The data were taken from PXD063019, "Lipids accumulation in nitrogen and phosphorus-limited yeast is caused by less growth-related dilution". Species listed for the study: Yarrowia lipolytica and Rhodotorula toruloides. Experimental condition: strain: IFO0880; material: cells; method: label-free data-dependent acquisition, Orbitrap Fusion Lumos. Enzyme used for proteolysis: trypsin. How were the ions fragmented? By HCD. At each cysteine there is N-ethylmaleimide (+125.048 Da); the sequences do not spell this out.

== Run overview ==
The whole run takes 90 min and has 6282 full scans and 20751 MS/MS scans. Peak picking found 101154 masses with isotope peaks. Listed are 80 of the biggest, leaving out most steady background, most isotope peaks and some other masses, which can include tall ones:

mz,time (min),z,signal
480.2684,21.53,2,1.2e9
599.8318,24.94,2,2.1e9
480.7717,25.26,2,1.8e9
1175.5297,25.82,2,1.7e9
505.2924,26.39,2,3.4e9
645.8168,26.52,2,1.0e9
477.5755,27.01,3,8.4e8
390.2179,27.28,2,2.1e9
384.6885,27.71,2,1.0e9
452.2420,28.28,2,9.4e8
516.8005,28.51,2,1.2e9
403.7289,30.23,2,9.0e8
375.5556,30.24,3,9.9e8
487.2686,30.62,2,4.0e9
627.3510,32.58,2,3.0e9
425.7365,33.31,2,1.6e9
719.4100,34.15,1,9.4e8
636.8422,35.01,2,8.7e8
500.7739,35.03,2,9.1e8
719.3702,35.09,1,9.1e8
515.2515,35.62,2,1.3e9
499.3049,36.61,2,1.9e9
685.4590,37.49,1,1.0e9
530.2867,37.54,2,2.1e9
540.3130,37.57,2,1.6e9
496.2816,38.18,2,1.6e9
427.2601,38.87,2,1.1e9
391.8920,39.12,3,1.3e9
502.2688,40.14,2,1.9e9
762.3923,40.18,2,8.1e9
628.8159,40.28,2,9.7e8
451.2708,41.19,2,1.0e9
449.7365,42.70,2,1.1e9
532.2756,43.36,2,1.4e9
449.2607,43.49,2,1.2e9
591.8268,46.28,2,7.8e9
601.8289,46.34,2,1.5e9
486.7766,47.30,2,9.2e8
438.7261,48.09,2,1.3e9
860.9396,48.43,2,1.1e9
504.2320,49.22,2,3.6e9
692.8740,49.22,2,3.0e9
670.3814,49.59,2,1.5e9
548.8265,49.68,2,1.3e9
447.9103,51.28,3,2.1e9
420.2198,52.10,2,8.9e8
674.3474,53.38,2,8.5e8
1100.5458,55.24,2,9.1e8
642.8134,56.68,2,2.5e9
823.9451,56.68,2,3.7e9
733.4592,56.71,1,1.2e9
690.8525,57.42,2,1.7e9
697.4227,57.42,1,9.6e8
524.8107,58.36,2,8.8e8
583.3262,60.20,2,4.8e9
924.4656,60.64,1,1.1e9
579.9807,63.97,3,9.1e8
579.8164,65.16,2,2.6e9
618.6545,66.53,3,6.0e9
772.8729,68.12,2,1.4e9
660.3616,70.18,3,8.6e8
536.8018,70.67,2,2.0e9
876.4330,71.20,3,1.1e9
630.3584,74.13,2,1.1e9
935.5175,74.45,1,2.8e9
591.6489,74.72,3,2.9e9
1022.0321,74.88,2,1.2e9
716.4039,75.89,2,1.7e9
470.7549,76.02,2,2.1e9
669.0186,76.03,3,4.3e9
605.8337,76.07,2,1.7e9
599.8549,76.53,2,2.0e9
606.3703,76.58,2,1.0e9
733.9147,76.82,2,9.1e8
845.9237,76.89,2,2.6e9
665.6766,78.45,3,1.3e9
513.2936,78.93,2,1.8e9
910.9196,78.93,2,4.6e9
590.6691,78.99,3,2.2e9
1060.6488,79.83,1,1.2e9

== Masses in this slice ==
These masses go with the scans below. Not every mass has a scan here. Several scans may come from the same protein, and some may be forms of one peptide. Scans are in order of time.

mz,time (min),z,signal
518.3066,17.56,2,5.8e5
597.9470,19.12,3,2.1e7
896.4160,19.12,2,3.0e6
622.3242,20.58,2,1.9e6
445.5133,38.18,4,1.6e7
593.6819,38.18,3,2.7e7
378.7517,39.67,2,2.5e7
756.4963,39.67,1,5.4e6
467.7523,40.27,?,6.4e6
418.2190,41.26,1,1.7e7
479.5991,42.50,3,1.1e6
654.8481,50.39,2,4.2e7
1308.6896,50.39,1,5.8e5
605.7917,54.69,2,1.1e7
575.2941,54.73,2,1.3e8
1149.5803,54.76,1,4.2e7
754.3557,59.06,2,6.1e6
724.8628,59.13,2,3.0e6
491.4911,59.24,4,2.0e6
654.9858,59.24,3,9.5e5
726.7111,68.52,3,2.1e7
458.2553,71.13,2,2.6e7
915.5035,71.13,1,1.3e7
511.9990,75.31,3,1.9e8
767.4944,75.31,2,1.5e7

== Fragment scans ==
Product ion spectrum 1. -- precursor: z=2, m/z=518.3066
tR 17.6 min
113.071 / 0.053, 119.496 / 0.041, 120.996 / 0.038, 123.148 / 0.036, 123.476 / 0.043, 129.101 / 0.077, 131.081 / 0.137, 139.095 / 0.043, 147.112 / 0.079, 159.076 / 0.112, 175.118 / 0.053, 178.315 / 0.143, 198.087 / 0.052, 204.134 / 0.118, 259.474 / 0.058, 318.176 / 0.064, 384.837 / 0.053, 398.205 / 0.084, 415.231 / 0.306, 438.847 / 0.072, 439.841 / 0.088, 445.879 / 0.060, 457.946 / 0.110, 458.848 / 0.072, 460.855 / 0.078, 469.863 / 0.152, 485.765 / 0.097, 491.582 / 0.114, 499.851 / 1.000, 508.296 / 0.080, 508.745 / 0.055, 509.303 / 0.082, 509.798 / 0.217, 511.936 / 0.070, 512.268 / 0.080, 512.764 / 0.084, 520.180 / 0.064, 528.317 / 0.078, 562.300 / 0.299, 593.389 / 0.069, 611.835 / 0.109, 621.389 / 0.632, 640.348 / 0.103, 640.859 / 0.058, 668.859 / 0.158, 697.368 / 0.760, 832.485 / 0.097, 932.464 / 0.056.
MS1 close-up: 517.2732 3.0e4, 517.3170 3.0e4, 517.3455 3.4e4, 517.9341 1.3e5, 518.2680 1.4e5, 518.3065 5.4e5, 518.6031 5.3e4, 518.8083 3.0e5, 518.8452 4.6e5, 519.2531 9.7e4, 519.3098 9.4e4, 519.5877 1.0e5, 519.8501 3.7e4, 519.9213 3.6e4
Call: TRHLLPNGK
Estimated confidence: secure, 98%
Peak annotations: y1+ = 147.112; y2+ = 204.134; y3+ = 318.176; y4+ = 415.231; y5+ = 528.317; b4+ = 508.296; b5+ = 621.389; b7+ = 832.485; y1-H2O+ = 129.101; y4-NH3+ = 398.205; a5+ = 593.389; precursor-H2O++ = 509.303; precursor-NH3++ = 509.798

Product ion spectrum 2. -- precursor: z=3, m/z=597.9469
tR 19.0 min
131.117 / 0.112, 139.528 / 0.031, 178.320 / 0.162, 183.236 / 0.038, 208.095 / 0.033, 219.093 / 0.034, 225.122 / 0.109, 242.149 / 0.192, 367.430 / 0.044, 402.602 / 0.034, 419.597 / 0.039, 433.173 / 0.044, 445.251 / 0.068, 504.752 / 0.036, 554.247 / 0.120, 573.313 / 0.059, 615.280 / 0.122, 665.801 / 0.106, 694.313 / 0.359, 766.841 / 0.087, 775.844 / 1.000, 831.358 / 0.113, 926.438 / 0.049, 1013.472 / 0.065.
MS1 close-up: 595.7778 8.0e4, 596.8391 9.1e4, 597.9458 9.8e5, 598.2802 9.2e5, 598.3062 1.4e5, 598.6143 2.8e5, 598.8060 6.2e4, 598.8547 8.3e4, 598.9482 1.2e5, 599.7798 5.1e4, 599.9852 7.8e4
Call: LQYGTSESSEHQAAQR
Estimated confidence: secure, 99%
Peak annotations: y4+ = 445.251; y5+ = 573.313; y8+ = 926.438; y9+ = 1013.472; y11++ = 615.280; y12++ = 665.801; y13++ = 694.313; y14++ = 775.844; b2+ = 242.149; y14-H2O++ = 766.841; y15-NH3++ = 831.358; b2-NH3+ = 225.122

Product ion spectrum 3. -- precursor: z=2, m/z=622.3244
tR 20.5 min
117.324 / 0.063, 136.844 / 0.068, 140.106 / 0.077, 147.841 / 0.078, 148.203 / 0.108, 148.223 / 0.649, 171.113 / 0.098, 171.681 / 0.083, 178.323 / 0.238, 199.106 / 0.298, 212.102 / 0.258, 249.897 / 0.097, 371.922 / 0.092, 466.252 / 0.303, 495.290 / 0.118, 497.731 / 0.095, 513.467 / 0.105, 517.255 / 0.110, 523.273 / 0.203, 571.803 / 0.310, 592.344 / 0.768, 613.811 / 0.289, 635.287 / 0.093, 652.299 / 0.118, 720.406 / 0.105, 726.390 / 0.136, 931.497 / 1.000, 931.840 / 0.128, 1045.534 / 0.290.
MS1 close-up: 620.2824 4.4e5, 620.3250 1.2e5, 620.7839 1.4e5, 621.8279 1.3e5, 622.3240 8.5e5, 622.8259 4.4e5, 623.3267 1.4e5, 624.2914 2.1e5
Call: TPNPNQPPPGPK
Estimated confidence: secure, 99%
Peak annotations: y5+ = 495.290; y6+ = 592.344; y7+ = 720.406; y9+ = 931.497; y9++ = 466.252; y10+ = 1045.534; y10++ = 523.273; y11++ = 571.803; b2+ = 199.106; b6+ = 652.299; b6-NH3+ = 635.287; a2+ = 171.113; precursor-NH3++ = 613.811; PN internal = 212.102

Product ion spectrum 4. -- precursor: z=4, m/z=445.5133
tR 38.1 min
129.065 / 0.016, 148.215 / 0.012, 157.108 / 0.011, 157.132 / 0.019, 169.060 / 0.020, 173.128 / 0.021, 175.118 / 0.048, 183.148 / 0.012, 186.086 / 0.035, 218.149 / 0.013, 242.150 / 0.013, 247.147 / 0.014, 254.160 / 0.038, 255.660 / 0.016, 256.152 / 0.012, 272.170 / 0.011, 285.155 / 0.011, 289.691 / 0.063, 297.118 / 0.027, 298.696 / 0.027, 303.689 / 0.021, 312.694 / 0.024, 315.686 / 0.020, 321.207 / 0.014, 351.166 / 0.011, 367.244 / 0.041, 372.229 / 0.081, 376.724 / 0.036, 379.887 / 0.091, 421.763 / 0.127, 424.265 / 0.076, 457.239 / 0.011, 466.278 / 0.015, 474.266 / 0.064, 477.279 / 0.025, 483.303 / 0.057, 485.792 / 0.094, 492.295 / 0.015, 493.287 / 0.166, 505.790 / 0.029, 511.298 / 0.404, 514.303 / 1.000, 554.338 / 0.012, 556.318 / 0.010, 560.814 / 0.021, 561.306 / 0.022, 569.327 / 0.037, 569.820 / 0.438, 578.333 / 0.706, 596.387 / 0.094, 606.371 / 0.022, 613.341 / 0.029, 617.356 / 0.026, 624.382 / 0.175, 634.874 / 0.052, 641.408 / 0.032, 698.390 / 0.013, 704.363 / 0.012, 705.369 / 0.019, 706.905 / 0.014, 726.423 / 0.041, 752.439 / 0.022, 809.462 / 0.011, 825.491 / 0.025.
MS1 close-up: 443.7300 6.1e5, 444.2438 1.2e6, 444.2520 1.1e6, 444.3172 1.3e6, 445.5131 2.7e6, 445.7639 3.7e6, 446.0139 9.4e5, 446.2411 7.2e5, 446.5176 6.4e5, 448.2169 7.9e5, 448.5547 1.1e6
Call: RPIGSLQGQVLRPTTR
Estimated confidence: secure, 99%
Peak annotations: y1+ = 175.118; y4+ = 474.266; y5++ = 315.686; y6++ = 372.229; y7++ = 421.763; y8++ = 485.792; y9++ = 514.303; y10++ = 578.333; y11++ = 634.874; y13++ = 706.905; b2+ = 254.160; b3+ = 367.244; b4+ = 424.265; b5+ = 511.298; b5++ = 256.152; b6+ = 624.382; b6++ = 312.694; b7+ = 752.439; b7++ = 376.724; b8+ = 809.462; y1-H2O+ = 157.108; y4-NH3+ = 457.239; y5-NH3+ = 613.341; y6-NH3+ = 726.423; y7-NH3+ = 825.491; y8-NH3++ = 477.279; y9-NH3++ = 505.790; y10-H2O++ = 569.327; y10-NH3++ = 569.820; y13-NH3++ = 698.390; b5-H2O+ = 493.287; b5-H2O++ = 247.147; b6-H2O+ = 606.371; b6-H2O++ = 303.689; a5+ = 483.303; a6+ = 596.387; QG internal = 186.086; LQ internal = 242.150; GQV internal = 285.155

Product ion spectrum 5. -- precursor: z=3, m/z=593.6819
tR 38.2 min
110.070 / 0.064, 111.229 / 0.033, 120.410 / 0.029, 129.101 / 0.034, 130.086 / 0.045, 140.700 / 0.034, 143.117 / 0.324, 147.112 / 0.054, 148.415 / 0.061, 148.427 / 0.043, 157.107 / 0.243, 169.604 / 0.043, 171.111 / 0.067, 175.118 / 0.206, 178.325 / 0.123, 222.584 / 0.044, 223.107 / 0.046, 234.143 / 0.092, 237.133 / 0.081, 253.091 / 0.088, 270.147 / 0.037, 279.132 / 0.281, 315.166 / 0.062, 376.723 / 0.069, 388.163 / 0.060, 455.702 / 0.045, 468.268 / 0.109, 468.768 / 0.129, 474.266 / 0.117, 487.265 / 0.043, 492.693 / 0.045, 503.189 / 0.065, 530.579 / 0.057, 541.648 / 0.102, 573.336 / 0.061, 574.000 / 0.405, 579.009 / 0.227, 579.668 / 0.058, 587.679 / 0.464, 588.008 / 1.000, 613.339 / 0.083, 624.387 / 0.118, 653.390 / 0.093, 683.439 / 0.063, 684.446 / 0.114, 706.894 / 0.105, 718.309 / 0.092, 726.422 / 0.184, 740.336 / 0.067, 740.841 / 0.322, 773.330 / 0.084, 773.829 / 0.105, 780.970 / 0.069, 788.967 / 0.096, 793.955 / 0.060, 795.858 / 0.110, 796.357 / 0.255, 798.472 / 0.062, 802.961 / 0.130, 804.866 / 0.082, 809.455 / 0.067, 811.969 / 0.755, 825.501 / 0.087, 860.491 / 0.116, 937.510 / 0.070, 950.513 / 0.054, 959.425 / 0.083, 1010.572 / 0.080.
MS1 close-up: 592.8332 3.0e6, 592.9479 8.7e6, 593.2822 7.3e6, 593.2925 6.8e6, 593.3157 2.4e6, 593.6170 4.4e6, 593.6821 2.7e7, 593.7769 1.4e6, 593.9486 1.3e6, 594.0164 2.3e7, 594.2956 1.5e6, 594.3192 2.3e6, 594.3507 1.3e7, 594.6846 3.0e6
Same neutral mass as scan 4, at another charge and at about the same time. The peaks in common include scan 4's b6+, b7++, b8+, y1+, y4+ and y13++.
Call: RPIGSLQGQVLRPTTR
Estimated confidence: secure, 99%
Peak annotations: y1+ = 175.118; y4+ = 474.266; y13++ = 706.894; y15++ = 811.969; y15+++ = 541.648; b6+ = 624.387; b7++ = 376.723; b8+ = 809.455; b9+ = 937.510; b12++ = 653.390; b15++ = 802.961; y1-H2O+ = 157.107; y5-NH3+ = 613.339; y6-NH3+ = 726.422; y7-NH3+ = 825.501; y9-NH3+ = 1010.572; b2-NH3+ = 237.133; b15-H2O++ = 793.955; precursor-H2O+++ = 587.679; precursor-NH3+++ = 588.008; IG-CO internal = 143.117; IG internal = 171.111

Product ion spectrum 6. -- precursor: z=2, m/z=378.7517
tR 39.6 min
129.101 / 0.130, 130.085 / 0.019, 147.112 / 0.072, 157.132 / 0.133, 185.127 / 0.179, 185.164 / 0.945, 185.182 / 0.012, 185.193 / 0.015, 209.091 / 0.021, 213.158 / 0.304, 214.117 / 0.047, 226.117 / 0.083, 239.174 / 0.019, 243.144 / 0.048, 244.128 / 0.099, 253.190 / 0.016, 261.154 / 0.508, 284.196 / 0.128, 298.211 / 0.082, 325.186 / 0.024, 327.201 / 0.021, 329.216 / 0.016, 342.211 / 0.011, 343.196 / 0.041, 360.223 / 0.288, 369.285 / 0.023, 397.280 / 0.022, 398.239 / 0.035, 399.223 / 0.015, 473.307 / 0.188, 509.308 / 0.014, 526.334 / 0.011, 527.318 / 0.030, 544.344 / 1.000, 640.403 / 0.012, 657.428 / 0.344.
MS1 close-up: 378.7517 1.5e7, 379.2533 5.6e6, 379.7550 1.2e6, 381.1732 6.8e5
Call: VLALVNK
Estimated confidence: probable, 95%
Peak annotations: y1+ = 147.112; y2+ = 261.154; y3+ = 360.223; y4+ = 473.307; y5+ = 544.344; y6+ = 657.428; y6++ = 329.216; b2+ = 213.158; b3+ = 284.196; b4+ = 397.280; y1-H2O+ = 129.101; y1-NH3+ = 130.085; y2-H2O+ = 243.144; y2-NH3+ = 244.128; y3-H2O+ = 342.211; y3-NH3+ = 343.196; y5-NH3+ = 527.318; y6-NH3+ = 640.403; a2+ = 185.164; a4+ = 369.285; LA-CO internal = 157.132; LA internal = 185.127; VN internal = 214.117; LAL internal = 298.211; LVN internal = 327.201; ALVN internal = 398.239

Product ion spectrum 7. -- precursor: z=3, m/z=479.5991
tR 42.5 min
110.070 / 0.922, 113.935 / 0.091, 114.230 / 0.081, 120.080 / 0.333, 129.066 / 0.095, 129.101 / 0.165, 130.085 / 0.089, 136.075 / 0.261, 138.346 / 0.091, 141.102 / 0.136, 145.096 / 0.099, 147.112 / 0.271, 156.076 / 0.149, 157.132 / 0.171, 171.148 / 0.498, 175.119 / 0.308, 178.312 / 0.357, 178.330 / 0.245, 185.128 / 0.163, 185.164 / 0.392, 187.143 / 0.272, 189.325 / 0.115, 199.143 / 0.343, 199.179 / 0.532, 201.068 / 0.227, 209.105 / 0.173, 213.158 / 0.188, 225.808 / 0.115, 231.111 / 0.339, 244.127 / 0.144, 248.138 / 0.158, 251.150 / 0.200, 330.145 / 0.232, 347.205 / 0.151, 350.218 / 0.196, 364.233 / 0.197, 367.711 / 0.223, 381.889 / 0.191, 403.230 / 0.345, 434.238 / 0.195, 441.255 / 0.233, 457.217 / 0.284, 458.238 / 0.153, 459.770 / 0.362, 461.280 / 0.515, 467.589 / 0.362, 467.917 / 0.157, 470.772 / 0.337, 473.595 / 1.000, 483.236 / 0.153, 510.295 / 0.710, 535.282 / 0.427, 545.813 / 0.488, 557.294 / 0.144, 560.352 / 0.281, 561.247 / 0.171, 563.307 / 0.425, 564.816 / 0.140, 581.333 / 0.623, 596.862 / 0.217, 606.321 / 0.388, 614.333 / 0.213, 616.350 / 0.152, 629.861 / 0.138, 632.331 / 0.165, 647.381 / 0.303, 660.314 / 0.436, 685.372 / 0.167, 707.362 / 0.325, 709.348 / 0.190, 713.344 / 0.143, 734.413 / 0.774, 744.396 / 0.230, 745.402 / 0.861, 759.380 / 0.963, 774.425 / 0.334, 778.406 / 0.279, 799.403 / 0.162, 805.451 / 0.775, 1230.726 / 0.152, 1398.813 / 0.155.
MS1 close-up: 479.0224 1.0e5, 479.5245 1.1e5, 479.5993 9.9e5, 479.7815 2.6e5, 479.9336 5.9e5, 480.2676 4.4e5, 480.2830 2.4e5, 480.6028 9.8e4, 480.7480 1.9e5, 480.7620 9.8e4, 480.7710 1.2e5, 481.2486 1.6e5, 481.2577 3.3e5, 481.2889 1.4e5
Call: QFAATIASSVSARK
Estimated confidence: secure, 99%
Peak annotations: y1+ = 147.112; y4+ = 461.280; y5+ = 560.352; y6+ = 647.381; y7+ = 734.413; y7++ = 367.711; y8+ = 805.451; y8++ = 403.230; y9++ = 459.770; y10++ = 510.295; y11++ = 545.813; y12++ = 581.333; b6+ = 632.331; y1-H2O+ = 129.101; y1-NH3+ = 130.085; b3-NH3+ = 330.145; b6-H2O+ = 614.333; b7-H2O+ = 685.372; a2+ = 248.138; precursor-H2O+++ = 473.595; AAT internal = 244.127; F immonium = 120.080

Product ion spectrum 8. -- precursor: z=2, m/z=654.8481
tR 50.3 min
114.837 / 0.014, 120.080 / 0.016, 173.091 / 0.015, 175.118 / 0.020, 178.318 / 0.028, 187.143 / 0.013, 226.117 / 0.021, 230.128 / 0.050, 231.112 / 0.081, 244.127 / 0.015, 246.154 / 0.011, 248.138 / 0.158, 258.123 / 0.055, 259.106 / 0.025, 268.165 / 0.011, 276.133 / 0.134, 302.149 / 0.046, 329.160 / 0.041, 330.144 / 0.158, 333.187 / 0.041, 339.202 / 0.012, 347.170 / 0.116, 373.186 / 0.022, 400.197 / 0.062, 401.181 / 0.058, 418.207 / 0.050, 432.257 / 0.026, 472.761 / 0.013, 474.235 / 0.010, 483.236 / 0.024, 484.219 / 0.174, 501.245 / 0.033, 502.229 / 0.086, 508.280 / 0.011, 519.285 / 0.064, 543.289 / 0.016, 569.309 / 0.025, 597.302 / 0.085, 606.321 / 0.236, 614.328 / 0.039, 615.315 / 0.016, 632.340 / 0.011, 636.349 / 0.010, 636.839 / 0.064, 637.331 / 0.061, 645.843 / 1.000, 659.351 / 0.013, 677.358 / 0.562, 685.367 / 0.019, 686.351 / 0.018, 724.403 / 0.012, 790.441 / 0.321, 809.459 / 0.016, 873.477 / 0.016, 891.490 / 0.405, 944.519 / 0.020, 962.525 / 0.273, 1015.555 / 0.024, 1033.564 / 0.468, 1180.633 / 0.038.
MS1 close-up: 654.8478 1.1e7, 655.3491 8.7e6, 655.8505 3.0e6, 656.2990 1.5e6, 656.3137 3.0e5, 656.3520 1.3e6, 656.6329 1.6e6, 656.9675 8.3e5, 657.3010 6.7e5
Relative to scan 7, this peptide measures about 128.09 Da lighter. The peaks in common include scan 7's b6+. Shifted by that mass: scan 7's y4+ to 333.187 (y3+ here), y5+ to 432.257 (y4+ here), y6+ to 519.285 (y5+ here), y7+ to 606.321 (y6+ here), y8+ to 677.358 (y7+ here).
Call: QFAATIASSVSAR
Estimated confidence: secure, 99%
Peak annotations: y1+ = 175.118; y2+ = 246.154; y3+ = 333.187; y4+ = 432.257; y5+ = 519.285; y6+ = 606.321; y7+ = 677.358; y8+ = 790.441; y9+ = 891.490; y10+ = 962.525; y11+ = 1033.564; y12+ = 1180.633; b2+ = 276.133; b3+ = 347.170; b4+ = 418.207; b6+ = 632.340; y7-H2O+ = 659.351; y9-H2O+ = 873.477; y10-H2O+ = 944.519; y10-H2O++ = 472.761; y11-H2O+ = 1015.555; y11-H2O++ = 508.280; b2-H2O+ = 258.123; b2-NH3+ = 259.106; b3-H2O+ = 329.160; b3-NH3+ = 330.144; b4-H2O+ = 400.197; b4-NH3+ = 401.181; b5-H2O+ = 501.245; b5-NH3+ = 502.229; b6-H2O+ = 614.328; b6-NH3+ = 615.315; b7-H2O+ = 685.367; b7-NH3+ = 686.351; a2+ = 248.138; precursor-H2O++ = 645.843; AT internal = 173.091; AAT-H2O internal = 226.117; AAT internal = 244.127; F immonium = 120.080

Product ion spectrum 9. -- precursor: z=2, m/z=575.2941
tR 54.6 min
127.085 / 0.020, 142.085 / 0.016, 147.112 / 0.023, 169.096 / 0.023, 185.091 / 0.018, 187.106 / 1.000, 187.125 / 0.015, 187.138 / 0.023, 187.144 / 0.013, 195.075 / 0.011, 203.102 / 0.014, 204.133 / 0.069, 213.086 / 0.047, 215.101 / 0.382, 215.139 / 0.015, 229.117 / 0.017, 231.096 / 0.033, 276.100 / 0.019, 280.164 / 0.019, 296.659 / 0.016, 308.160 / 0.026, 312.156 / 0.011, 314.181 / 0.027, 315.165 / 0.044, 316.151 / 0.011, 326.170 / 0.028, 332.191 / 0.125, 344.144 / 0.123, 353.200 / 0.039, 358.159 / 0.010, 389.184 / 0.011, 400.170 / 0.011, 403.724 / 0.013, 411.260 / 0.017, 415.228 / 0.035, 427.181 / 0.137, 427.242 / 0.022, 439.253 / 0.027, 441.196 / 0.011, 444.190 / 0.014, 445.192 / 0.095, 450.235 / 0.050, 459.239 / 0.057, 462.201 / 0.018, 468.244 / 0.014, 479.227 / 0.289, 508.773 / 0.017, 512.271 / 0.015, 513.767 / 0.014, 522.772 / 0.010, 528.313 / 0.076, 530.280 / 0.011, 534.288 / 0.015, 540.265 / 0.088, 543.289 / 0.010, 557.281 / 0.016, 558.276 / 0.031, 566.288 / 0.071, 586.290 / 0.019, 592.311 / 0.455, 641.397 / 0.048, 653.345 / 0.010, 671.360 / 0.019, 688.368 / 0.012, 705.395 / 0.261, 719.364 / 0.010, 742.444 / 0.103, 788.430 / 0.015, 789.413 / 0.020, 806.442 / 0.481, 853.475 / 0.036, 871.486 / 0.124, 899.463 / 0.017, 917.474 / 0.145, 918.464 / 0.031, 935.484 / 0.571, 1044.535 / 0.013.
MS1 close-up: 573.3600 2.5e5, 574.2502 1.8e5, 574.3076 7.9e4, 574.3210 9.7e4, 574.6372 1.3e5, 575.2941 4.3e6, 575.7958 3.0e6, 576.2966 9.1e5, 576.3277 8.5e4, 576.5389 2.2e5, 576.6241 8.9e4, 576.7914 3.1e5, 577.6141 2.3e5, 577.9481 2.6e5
Call: DVETLLM[Oxidation]QGK
Estimated confidence: secure, 99%
Peak annotations: y1+ = 147.112; y2+ = 204.133; y3+ = 332.191; y4+ = 479.227; y5+ = 592.311; y5++ = 296.659; y6+ = 705.395; y6++ = 353.200; y7+ = 806.442; y7++ = 403.724; y8+ = 935.484; y8++ = 468.244; b2+ = 215.101; b3+ = 344.144; b4+ = 445.192; b5+ = 558.276; b6+ = 671.360; y3-H2O+ = 314.181; y3-NH3+ = 315.165; y4-CH4SO+ = 415.228; y4-NH3+ = 462.201; y5-CH4SO+ = 528.313; y6-CH4SO+ = 641.397; y6-NH3+ = 688.368; y7-CH4SO+ = 742.444; y7-H2O+ = 788.430; y7-NH3+ = 789.413; y8-CH4SO+ = 871.486; y8-H2O+ = 917.474; y8-NH3+ = 918.464; y8-H2O++ = 459.239; y9-H2O++ = 508.773; b4-H2O+ = 427.181; b5-H2O+ = 540.265; b6-H2O+ = 653.345; a2+ = 187.106; a3+ = 316.151; a5+ = 530.280; precursor-CH4SO++ = 543.289; precursor-H2O++ = 566.288; TL-CO internal = 187.144; ET-CO internal = 203.102; ET-H2O internal = 213.086; TL internal = 215.139; VE internal = 229.117; ET internal = 231.096; M[Oxidation]Q internal = 276.100; LM[Oxidation]Q internal = 389.184

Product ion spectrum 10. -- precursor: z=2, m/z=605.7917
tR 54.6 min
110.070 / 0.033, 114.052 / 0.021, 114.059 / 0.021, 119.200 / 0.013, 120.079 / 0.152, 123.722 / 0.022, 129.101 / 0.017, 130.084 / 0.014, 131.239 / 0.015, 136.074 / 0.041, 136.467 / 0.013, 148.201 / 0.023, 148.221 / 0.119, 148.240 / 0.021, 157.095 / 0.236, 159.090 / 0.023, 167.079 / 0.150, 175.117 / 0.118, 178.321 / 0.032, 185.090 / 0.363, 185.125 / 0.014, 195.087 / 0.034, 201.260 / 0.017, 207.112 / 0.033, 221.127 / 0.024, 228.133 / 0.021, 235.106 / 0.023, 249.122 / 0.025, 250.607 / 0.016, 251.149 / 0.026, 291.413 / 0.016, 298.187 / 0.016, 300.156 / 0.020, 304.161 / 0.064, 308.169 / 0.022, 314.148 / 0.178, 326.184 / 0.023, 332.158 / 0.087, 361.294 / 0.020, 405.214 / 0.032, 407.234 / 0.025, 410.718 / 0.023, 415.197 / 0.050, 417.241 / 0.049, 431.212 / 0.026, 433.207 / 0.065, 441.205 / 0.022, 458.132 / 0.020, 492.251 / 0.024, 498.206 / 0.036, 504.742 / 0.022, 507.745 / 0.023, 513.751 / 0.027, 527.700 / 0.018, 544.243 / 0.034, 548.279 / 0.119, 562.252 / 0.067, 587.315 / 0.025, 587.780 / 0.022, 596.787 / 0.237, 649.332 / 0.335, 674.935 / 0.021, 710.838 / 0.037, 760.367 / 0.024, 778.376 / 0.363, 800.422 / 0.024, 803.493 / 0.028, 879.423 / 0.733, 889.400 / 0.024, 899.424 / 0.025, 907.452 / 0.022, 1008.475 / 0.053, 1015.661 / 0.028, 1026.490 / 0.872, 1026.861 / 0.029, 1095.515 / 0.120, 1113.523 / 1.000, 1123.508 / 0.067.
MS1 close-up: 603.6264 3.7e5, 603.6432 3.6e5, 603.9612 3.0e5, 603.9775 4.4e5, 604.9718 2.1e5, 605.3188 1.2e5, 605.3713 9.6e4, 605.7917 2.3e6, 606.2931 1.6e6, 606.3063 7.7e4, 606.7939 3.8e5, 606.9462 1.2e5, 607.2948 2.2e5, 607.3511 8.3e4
Call: PSFTETMLER
Estimated confidence: secure, 99%
Peak annotations: y1+ = 175.117; y2+ = 304.161; y3+ = 417.241; y4+ = 548.279; y5+ = 649.332; y6+ = 778.376; y7+ = 879.423; y8+ = 1026.490; y8++ = 513.751; y9+ = 1113.523; b2+ = 185.090; b3+ = 332.158; b4+ = 433.207; b5+ = 562.252; y6-H2O+ = 760.367; y7-H2O++ = 431.212; y8-H2O+ = 1008.475; y8-H2O++ = 504.742; y9-H2O+ = 1095.515; b2-H2O+ = 167.079; b3-H2O+ = 314.148; b4-H2O+ = 415.197; b5-H2O+ = 544.243; b8-H2O+ = 889.400; a2+ = 157.095; a4+ = 405.214; precursor-H2O++ = 596.787; SF-CO internal = 207.112; FT-CO internal = 221.127; SF internal = 235.106; FT internal = 249.122; F immonium = 120.079

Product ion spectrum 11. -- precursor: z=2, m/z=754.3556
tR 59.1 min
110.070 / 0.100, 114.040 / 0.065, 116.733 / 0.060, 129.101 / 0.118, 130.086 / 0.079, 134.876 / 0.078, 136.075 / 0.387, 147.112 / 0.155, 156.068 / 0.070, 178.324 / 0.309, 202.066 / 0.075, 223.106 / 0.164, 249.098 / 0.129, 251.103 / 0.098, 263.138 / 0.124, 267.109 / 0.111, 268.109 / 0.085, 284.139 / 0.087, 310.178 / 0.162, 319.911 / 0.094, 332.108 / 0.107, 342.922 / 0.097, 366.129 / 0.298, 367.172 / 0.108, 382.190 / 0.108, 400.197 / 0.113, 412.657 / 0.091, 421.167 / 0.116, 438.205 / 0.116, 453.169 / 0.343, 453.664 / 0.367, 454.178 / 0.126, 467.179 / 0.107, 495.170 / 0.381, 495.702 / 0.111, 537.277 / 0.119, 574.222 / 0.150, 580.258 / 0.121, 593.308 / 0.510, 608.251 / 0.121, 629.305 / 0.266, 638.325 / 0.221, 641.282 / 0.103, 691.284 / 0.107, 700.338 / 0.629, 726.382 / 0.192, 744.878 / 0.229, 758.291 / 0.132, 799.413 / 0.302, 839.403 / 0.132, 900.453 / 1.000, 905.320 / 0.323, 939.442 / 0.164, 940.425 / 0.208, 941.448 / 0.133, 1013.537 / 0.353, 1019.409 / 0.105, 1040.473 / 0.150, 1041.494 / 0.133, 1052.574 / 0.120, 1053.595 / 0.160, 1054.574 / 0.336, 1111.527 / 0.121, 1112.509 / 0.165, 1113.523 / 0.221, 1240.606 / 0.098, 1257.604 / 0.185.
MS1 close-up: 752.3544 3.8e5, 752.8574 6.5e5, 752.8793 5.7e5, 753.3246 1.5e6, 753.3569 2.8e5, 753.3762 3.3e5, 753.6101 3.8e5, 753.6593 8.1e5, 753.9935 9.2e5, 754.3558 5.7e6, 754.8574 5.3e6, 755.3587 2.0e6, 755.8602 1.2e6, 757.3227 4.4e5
Call: YSDEITVATQHPF
Estimated confidence: secure, 99%
Peak annotations: y2+ = 263.138; y3+ = 400.197; y5+ = 629.305; y6+ = 700.338; y7+ = 799.413; y8+ = 900.453; y9+ = 1013.537; y11+ = 1257.604; b2+ = 251.103; b3+ = 366.129; b4+ = 495.170; b5+ = 608.251; b6-H2O+ = 691.284; a2+ = 223.106; a4+ = 467.179; a5+ = 580.258; SDE internal = 332.108; TQH internal = 367.172; ATQH internal = 438.205; H immonium = 110.070; Y immonium = 136.075

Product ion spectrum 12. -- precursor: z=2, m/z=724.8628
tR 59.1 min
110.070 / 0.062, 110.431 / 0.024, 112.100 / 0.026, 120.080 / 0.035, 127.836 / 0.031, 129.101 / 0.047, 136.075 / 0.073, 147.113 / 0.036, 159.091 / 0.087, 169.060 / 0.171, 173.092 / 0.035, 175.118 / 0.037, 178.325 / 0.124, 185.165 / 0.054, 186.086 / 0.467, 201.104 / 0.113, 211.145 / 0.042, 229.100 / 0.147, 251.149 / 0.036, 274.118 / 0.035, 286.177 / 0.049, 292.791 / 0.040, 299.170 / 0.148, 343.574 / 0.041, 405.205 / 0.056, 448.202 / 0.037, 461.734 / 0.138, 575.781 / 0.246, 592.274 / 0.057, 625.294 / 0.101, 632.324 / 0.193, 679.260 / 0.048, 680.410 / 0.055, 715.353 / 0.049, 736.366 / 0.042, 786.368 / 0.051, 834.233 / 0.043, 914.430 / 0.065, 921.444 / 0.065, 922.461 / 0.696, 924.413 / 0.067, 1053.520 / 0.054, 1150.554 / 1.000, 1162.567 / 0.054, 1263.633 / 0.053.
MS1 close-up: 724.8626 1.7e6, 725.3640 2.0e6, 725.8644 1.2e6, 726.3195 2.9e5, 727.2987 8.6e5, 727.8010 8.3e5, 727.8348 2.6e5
Call: GQLPMPSIGYGSNK
Estimated confidence: secure, 99%
Peak annotations: y1+ = 147.113; y4+ = 405.205; y6+ = 625.294; y9+ = 922.461; y9++ = 461.734; y11+ = 1150.554; y11++ = 575.781; y12+ = 1263.633; y12++ = 632.324; b2+ = 186.086; b3+ = 299.170; y1-H2O+ = 129.101; b2-NH3+ = 169.060; PM-CO internal = 201.104; LP internal = 211.145; PM internal = 229.100; Y immonium = 136.075

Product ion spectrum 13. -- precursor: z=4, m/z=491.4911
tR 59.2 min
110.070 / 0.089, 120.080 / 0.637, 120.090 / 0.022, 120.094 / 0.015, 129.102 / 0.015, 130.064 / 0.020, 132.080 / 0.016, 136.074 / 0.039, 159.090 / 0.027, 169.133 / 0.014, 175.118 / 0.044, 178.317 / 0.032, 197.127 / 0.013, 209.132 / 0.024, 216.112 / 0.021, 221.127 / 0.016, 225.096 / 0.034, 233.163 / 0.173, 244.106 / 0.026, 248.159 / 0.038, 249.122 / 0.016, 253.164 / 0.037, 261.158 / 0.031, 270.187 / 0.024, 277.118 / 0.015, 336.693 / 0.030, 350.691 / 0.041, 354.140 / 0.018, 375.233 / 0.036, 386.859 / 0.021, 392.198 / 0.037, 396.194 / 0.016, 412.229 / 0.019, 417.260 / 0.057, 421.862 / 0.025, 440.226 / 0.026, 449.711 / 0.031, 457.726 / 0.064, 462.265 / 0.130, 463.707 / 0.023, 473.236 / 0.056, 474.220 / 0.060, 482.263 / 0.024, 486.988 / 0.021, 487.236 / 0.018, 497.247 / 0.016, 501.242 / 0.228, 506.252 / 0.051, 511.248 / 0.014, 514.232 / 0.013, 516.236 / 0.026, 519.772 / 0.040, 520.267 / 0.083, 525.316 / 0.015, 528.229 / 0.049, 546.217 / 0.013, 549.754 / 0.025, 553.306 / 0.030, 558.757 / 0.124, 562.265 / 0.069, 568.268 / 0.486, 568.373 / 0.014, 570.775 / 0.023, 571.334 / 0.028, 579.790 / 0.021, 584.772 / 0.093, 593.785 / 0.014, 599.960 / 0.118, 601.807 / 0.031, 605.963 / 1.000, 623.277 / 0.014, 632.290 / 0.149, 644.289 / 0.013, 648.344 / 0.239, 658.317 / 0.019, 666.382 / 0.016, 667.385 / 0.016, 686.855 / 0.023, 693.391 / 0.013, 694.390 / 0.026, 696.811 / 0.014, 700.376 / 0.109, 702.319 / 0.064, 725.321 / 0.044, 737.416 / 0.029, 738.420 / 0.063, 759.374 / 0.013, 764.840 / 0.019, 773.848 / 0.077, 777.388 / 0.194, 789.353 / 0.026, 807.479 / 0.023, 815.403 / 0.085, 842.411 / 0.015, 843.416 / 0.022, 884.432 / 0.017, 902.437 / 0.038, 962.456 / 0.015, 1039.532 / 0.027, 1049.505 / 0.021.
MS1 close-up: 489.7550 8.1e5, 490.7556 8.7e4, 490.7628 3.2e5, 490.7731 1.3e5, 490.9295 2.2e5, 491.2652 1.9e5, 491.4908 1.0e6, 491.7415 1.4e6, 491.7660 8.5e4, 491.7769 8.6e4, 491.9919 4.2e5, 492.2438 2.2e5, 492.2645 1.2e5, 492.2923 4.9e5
Call: FLRPGEFDSHEWSSLR
Estimated confidence: secure, 99%
Peak annotations: y1+ = 175.118; y3+ = 375.233; y4+ = 462.265; y5+ = 648.344; y6+ = 777.388; y7++ = 457.726; y8++ = 501.242; y9++ = 558.757; y10++ = 632.290; y10+++ = 421.862; y11++ = 696.811; y12++ = 725.321; y13++ = 773.848; y13+++ = 516.236; y14+++ = 568.268; y15+++ = 605.963; b2+ = 261.158; b3+ = 417.260; b3++ = 209.132; b5+ = 571.334; b6+ = 700.376; b6++ = 350.691; b9+ = 1049.505; b10++ = 593.785; b10+++ = 396.194; y6-H2O+ = 759.374; y9-H2O++ = 549.754; y13-H2O++ = 764.840; a2+ = 233.163; precursor-H2O++++ = 486.988; precursor-NH3++++ = 487.236; SH internal = 225.096; EF-CO internal = 249.122; EF internal = 277.118; SHE internal = 354.140; RPGE internal = 440.226; PGEFD internal = 546.217; H immonium = 110.070; F immonium = 120.080; W immonium = 159.090

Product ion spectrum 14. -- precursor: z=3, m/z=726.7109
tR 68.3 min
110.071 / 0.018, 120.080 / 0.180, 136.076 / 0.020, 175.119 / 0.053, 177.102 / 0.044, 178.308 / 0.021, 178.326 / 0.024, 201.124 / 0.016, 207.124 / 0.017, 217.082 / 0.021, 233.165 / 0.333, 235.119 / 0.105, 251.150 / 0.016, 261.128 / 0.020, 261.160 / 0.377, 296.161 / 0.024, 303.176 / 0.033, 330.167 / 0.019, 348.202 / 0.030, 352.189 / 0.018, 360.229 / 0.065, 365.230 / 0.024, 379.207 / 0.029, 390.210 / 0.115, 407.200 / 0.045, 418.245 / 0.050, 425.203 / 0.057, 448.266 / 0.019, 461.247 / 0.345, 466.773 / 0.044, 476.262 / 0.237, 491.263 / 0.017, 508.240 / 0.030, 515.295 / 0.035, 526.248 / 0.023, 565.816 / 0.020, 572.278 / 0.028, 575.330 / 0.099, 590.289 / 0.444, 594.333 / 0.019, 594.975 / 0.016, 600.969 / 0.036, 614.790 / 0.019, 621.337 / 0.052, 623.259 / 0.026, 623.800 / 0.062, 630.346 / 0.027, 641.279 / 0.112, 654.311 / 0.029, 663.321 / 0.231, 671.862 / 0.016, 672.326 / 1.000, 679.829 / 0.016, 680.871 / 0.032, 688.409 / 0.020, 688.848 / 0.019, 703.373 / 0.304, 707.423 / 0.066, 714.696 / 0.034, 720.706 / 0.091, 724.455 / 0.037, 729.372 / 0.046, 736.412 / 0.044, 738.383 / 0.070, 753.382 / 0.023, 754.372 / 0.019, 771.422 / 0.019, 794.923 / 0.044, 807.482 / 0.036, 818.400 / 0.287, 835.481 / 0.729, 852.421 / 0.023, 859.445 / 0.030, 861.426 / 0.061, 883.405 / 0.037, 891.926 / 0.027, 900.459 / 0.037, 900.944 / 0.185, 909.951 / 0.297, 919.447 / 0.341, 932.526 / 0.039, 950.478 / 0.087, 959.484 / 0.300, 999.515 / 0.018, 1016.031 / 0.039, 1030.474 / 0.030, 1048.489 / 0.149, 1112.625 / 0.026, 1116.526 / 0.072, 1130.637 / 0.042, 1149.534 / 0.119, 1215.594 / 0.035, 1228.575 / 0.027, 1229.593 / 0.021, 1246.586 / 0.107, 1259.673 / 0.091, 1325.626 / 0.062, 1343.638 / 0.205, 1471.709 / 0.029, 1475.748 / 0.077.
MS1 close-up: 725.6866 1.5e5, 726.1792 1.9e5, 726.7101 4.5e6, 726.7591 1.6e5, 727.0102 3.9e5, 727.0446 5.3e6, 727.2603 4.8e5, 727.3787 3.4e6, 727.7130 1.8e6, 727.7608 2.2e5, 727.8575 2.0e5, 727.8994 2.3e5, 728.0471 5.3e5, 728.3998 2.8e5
Call: FLVPHLQPPTETDLEASQR
Estimated confidence: secure, 99%
Peak annotations: y1+ = 175.119; y2+ = 303.176; y3+ = 390.210; y4+ = 461.247; y5+ = 590.289; y6+ = 703.373; y6++ = 352.189; y7+ = 818.400; y8+ = 919.447; y9+ = 1048.489; y10+ = 1149.534; y11+ = 1246.586; y11++ = 623.800; y12+ = 1343.638; y12++ = 672.326; y13+ = 1471.709; y15++ = 861.426; y16++ = 909.951; y17++ = 959.484; y18++ = 1016.031; b2+ = 261.160; b3+ = 360.229; b5+ = 594.333; b6+ = 707.423; b7+ = 835.481; b7++ = 418.245; b8+ = 932.526; b8++ = 466.773; b9++ = 515.295; b10+ = 1130.637; b10++ = 565.816; b11+ = 1259.673; b11++ = 630.346; b12++ = 680.871; b13+ = 1475.748; b13++ = 738.383; b14++ = 794.923; b15++ = 859.445; y5-H2O+ = 572.278; y9-H2O+ = 1030.474; y11-H2O+ = 1228.575; y11-H2O++ = 614.790; y12-H2O+ = 1325.626; y12-H2O++ = 663.321; y15-H2O++ = 852.421; y16-H2O++ = 900.944; y17-H2O++ = 950.478; b10-H2O+ = 1112.625; b11-H2O++ = 621.337; b12-H2O++ = 671.862; b13-H2O++ = 729.372; a2+ = 233.165; a7+ = 807.482; precursor-H2O+++ = 720.706; PH-CO internal = 207.124; TD internal = 217.082; PH internal = 235.119; HL internal = 251.150; PPT internal = 296.161; TDL internal = 330.167; PHL internal = 348.202; HLQ internal = 379.207; PPTE internal = 425.203; PHLQ internal = 476.262; PPTET internal = 526.248; PPTETD internal = 641.279; H immonium = 110.071; F immonium = 120.080

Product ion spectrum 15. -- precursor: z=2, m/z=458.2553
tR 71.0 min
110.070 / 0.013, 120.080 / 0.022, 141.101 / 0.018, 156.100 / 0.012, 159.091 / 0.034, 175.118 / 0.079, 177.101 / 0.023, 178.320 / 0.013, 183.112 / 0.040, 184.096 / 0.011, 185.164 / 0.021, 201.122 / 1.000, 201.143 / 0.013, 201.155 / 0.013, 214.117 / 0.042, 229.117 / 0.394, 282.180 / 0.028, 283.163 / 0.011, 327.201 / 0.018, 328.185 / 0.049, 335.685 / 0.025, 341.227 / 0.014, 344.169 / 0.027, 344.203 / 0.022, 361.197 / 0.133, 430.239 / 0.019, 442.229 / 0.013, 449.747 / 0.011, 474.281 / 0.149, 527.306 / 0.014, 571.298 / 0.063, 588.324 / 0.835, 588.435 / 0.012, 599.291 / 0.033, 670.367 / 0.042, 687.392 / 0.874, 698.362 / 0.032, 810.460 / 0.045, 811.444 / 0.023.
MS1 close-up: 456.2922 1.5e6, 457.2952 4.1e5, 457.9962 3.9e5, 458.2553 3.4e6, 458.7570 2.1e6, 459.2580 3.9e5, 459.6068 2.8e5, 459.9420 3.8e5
Call: DLVNLWR
Estimated confidence: secure, 99%
Peak annotations: y1+ = 175.118; y2+ = 361.197; y3+ = 474.281; y4+ = 588.324; y5+ = 687.392; y5++ = 344.203; b2+ = 229.117; b3+ = 328.185; b4+ = 442.229; y2-NH3+ = 344.169; y4-NH3+ = 571.298; y5-NH3+ = 670.367; y5-NH3++ = 335.685; a2+ = 201.122; precursor-NH3++ = 449.747; VN internal = 214.117; LVN internal = 327.201; W immonium = 159.091

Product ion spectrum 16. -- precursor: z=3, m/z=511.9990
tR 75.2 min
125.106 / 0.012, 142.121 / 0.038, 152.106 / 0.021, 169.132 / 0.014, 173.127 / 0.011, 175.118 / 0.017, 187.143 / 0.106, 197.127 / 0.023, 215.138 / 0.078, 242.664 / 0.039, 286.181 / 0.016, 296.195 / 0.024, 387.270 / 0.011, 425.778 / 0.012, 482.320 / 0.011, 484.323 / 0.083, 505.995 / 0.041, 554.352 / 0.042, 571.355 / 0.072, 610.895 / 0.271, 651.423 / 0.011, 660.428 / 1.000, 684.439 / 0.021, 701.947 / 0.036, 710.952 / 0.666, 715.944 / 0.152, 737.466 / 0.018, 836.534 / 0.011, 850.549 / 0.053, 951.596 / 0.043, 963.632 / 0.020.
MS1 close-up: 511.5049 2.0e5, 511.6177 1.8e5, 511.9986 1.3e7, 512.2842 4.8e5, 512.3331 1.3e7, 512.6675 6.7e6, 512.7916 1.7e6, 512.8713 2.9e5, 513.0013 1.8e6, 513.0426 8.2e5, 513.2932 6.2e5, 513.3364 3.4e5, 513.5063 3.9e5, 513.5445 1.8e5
Call: LTVLRPGLLSPLVR
Estimated confidence: secure, 99%
Peak annotations: y1+ = 175.118; y3+ = 387.270; y4+ = 484.323; y4++ = 242.664; y5+ = 571.355; y5++ = 286.181; y6+ = 684.439; y9+ = 951.596; y10++ = 554.352; y11++ = 610.895; y12++ = 660.428; y13++ = 710.952; b2+ = 215.138; b7+ = 737.466; b8+ = 850.549; b8++ = 425.778; b9+ = 963.632; b9++ = 482.320; y8-H2O+ = 836.534; y12-H2O++ = 651.423; y13-H2O++ = 701.947; b2-H2O+ = 197.127; b3-H2O+ = 296.195; a2+ = 187.143; precursor-H2O+++ = 505.995

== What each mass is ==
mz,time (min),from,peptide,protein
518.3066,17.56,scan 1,TRHLLPNGK,60S ribosomal protein L32 (A0A061BI04)
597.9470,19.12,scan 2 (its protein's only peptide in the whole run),LQYGTSESSEHQAAQR,Uncharacterized protein (A0A2T0AEE1) (rests on one peptide)
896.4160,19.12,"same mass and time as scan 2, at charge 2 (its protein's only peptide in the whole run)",LQYGTSESSEHQAAQR,Uncharacterized protein (A0A2T0AEE1) (rests on one peptide)
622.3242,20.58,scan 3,TPNPNQPPPGPK,Peroxisomal membrane protein PEX14 (A0A0K3CLI4)
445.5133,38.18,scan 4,RPIGSLQGQVLRPTTR,BY PROTMAP: gi|472586161|gb|EMS23689.1| transcription regulator PAB1642 [Rhodosporidium toruloides NP11] gi|647397753|emb|CDR40989.1| RHTO0S05e10440g1_1 [Rhodosporidium toruloides] (A0A0K3CMT9)
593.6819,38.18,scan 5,RPIGSLQGQVLRPTTR,BY PROTMAP: gi|472586161|gb|EMS23689.1| transcription regulator PAB1642 [Rhodosporidium toruloides NP11] gi|647397753|emb|CDR40989.1| RHTO0S05e10440g1_1 [Rhodosporidium toruloides] (A0A0K3CMT9)
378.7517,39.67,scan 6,VLALVNK,Peroxisomal membrane protein PEX14 (A0A0K3CLI4)
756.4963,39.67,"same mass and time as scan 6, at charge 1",VLALVNK,Peroxisomal membrane protein PEX14 (A0A0K3CLI4)
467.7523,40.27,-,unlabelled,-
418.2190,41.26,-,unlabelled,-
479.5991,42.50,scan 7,QFAATIASSVSARK,60S ribosomal protein L32 (A0A061BI04)
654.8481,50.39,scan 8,QFAATIASSVSAR,60S ribosomal protein L32 (A0A061BI04)
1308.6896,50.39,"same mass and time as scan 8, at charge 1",QFAATIASSVSAR,60S ribosomal protein L32 (A0A061BI04)
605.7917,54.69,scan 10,PSFTETMLER,BY PROTMAP: gi|472586161|gb|EMS23689.1| transcription regulator PAB1642 [Rhodosporidium toruloides NP11] gi|647397753|emb|CDR40989.1| RHTO0S05e10440g1_1 [Rhodosporidium toruloides] (A0A0K3CMT9)
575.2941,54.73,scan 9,DVETLLM[Oxidation]QGK,60S ribosomal protein L32 (A0A061BI04)
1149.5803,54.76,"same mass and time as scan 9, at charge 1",DVETLLM[Oxidation]QGK,60S ribosomal protein L32 (A0A061BI04)
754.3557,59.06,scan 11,YSDEITVATQHPF,BY PROTMAP: gi|472586161|gb|EMS23689.1| transcription regulator PAB1642 [Rhodosporidium toruloides NP11] gi|647397753|emb|CDR40989.1| RHTO0S05e10440g1_1 [Rhodosporidium toruloides] (A0A0K3CMT9)
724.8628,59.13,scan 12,GQLPMPSIGYGSNK,60S ribosomal protein L32 (A0A061BI04)
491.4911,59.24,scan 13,FLRPGEFDSHEWSSLR,Peroxisomal membrane protein PEX14 (A0A0K3CLI4)
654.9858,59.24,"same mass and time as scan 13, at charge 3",FLRPGEFDSHEWSSLR,Peroxisomal membrane protein PEX14 (A0A0K3CLI4)
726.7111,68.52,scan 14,FLVPHLQPPTETDLEASQR,Peroxisomal membrane protein PEX14 (A0A0K3CLI4)
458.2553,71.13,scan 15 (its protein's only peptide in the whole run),DLVNLWR,BY PROTMAP: gi|342320602|gb|EGU12541.1| Proteophosphoglycan 5 [Rhodotorula glutinis ATCC 204091] (A0A0K3C6S8) (rests on one peptide)
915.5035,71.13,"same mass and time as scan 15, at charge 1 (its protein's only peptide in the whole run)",DLVNLWR,BY PROTMAP: gi|342320602|gb|EGU12541.1| Proteophosphoglycan 5 [Rhodotorula glutinis ATCC 204091] (A0A0K3C6S8) (rests on one peptide)
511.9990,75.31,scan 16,LTVLRPGLLSPLVR,Peroxisomal membrane protein PEX14 (A0A0K3CLI4)
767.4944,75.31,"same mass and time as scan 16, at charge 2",LTVLRPGLLSPLVR,Peroxisomal membrane protein PEX14 (A0A0K3CLI4)

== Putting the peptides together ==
- Scans 1, 7, 8, 9 and 12: 5 peptides of 60S ribosomal protein L32 (FGENESH: predicted gene_2.701, A0A061BI04). These scans cover residues 47-60, 62-70 and 80-103 of its 130 residues.
- Scans 3, 6, 13, 14 and 16: 5 peptides of Peroxisomal membrane protein PEX14 (FGENESH: predicted gene_13.215, A0A0K3CLI4). These scans cover residues 78-93, 113-126, 189-195, 199-210 and 1481-1499 of its 1726 residues.
- Scans 4, 5, 10 and 11: 3 peptides of BY PROTMAP: gi|472586161|gb|EMS23689.1| transcription regulator PAB1642 [Rhodosporidium toruloides NP11] gi|647397753|emb|CDR40989.1| RHTO0S05e10440g1_1 [Rhodosporidium toruloides] (FGENESH: predicted gene_12.294, A0A0K3CMT9). These scans cover residues 2-24 and 117-132 of its 301 residues.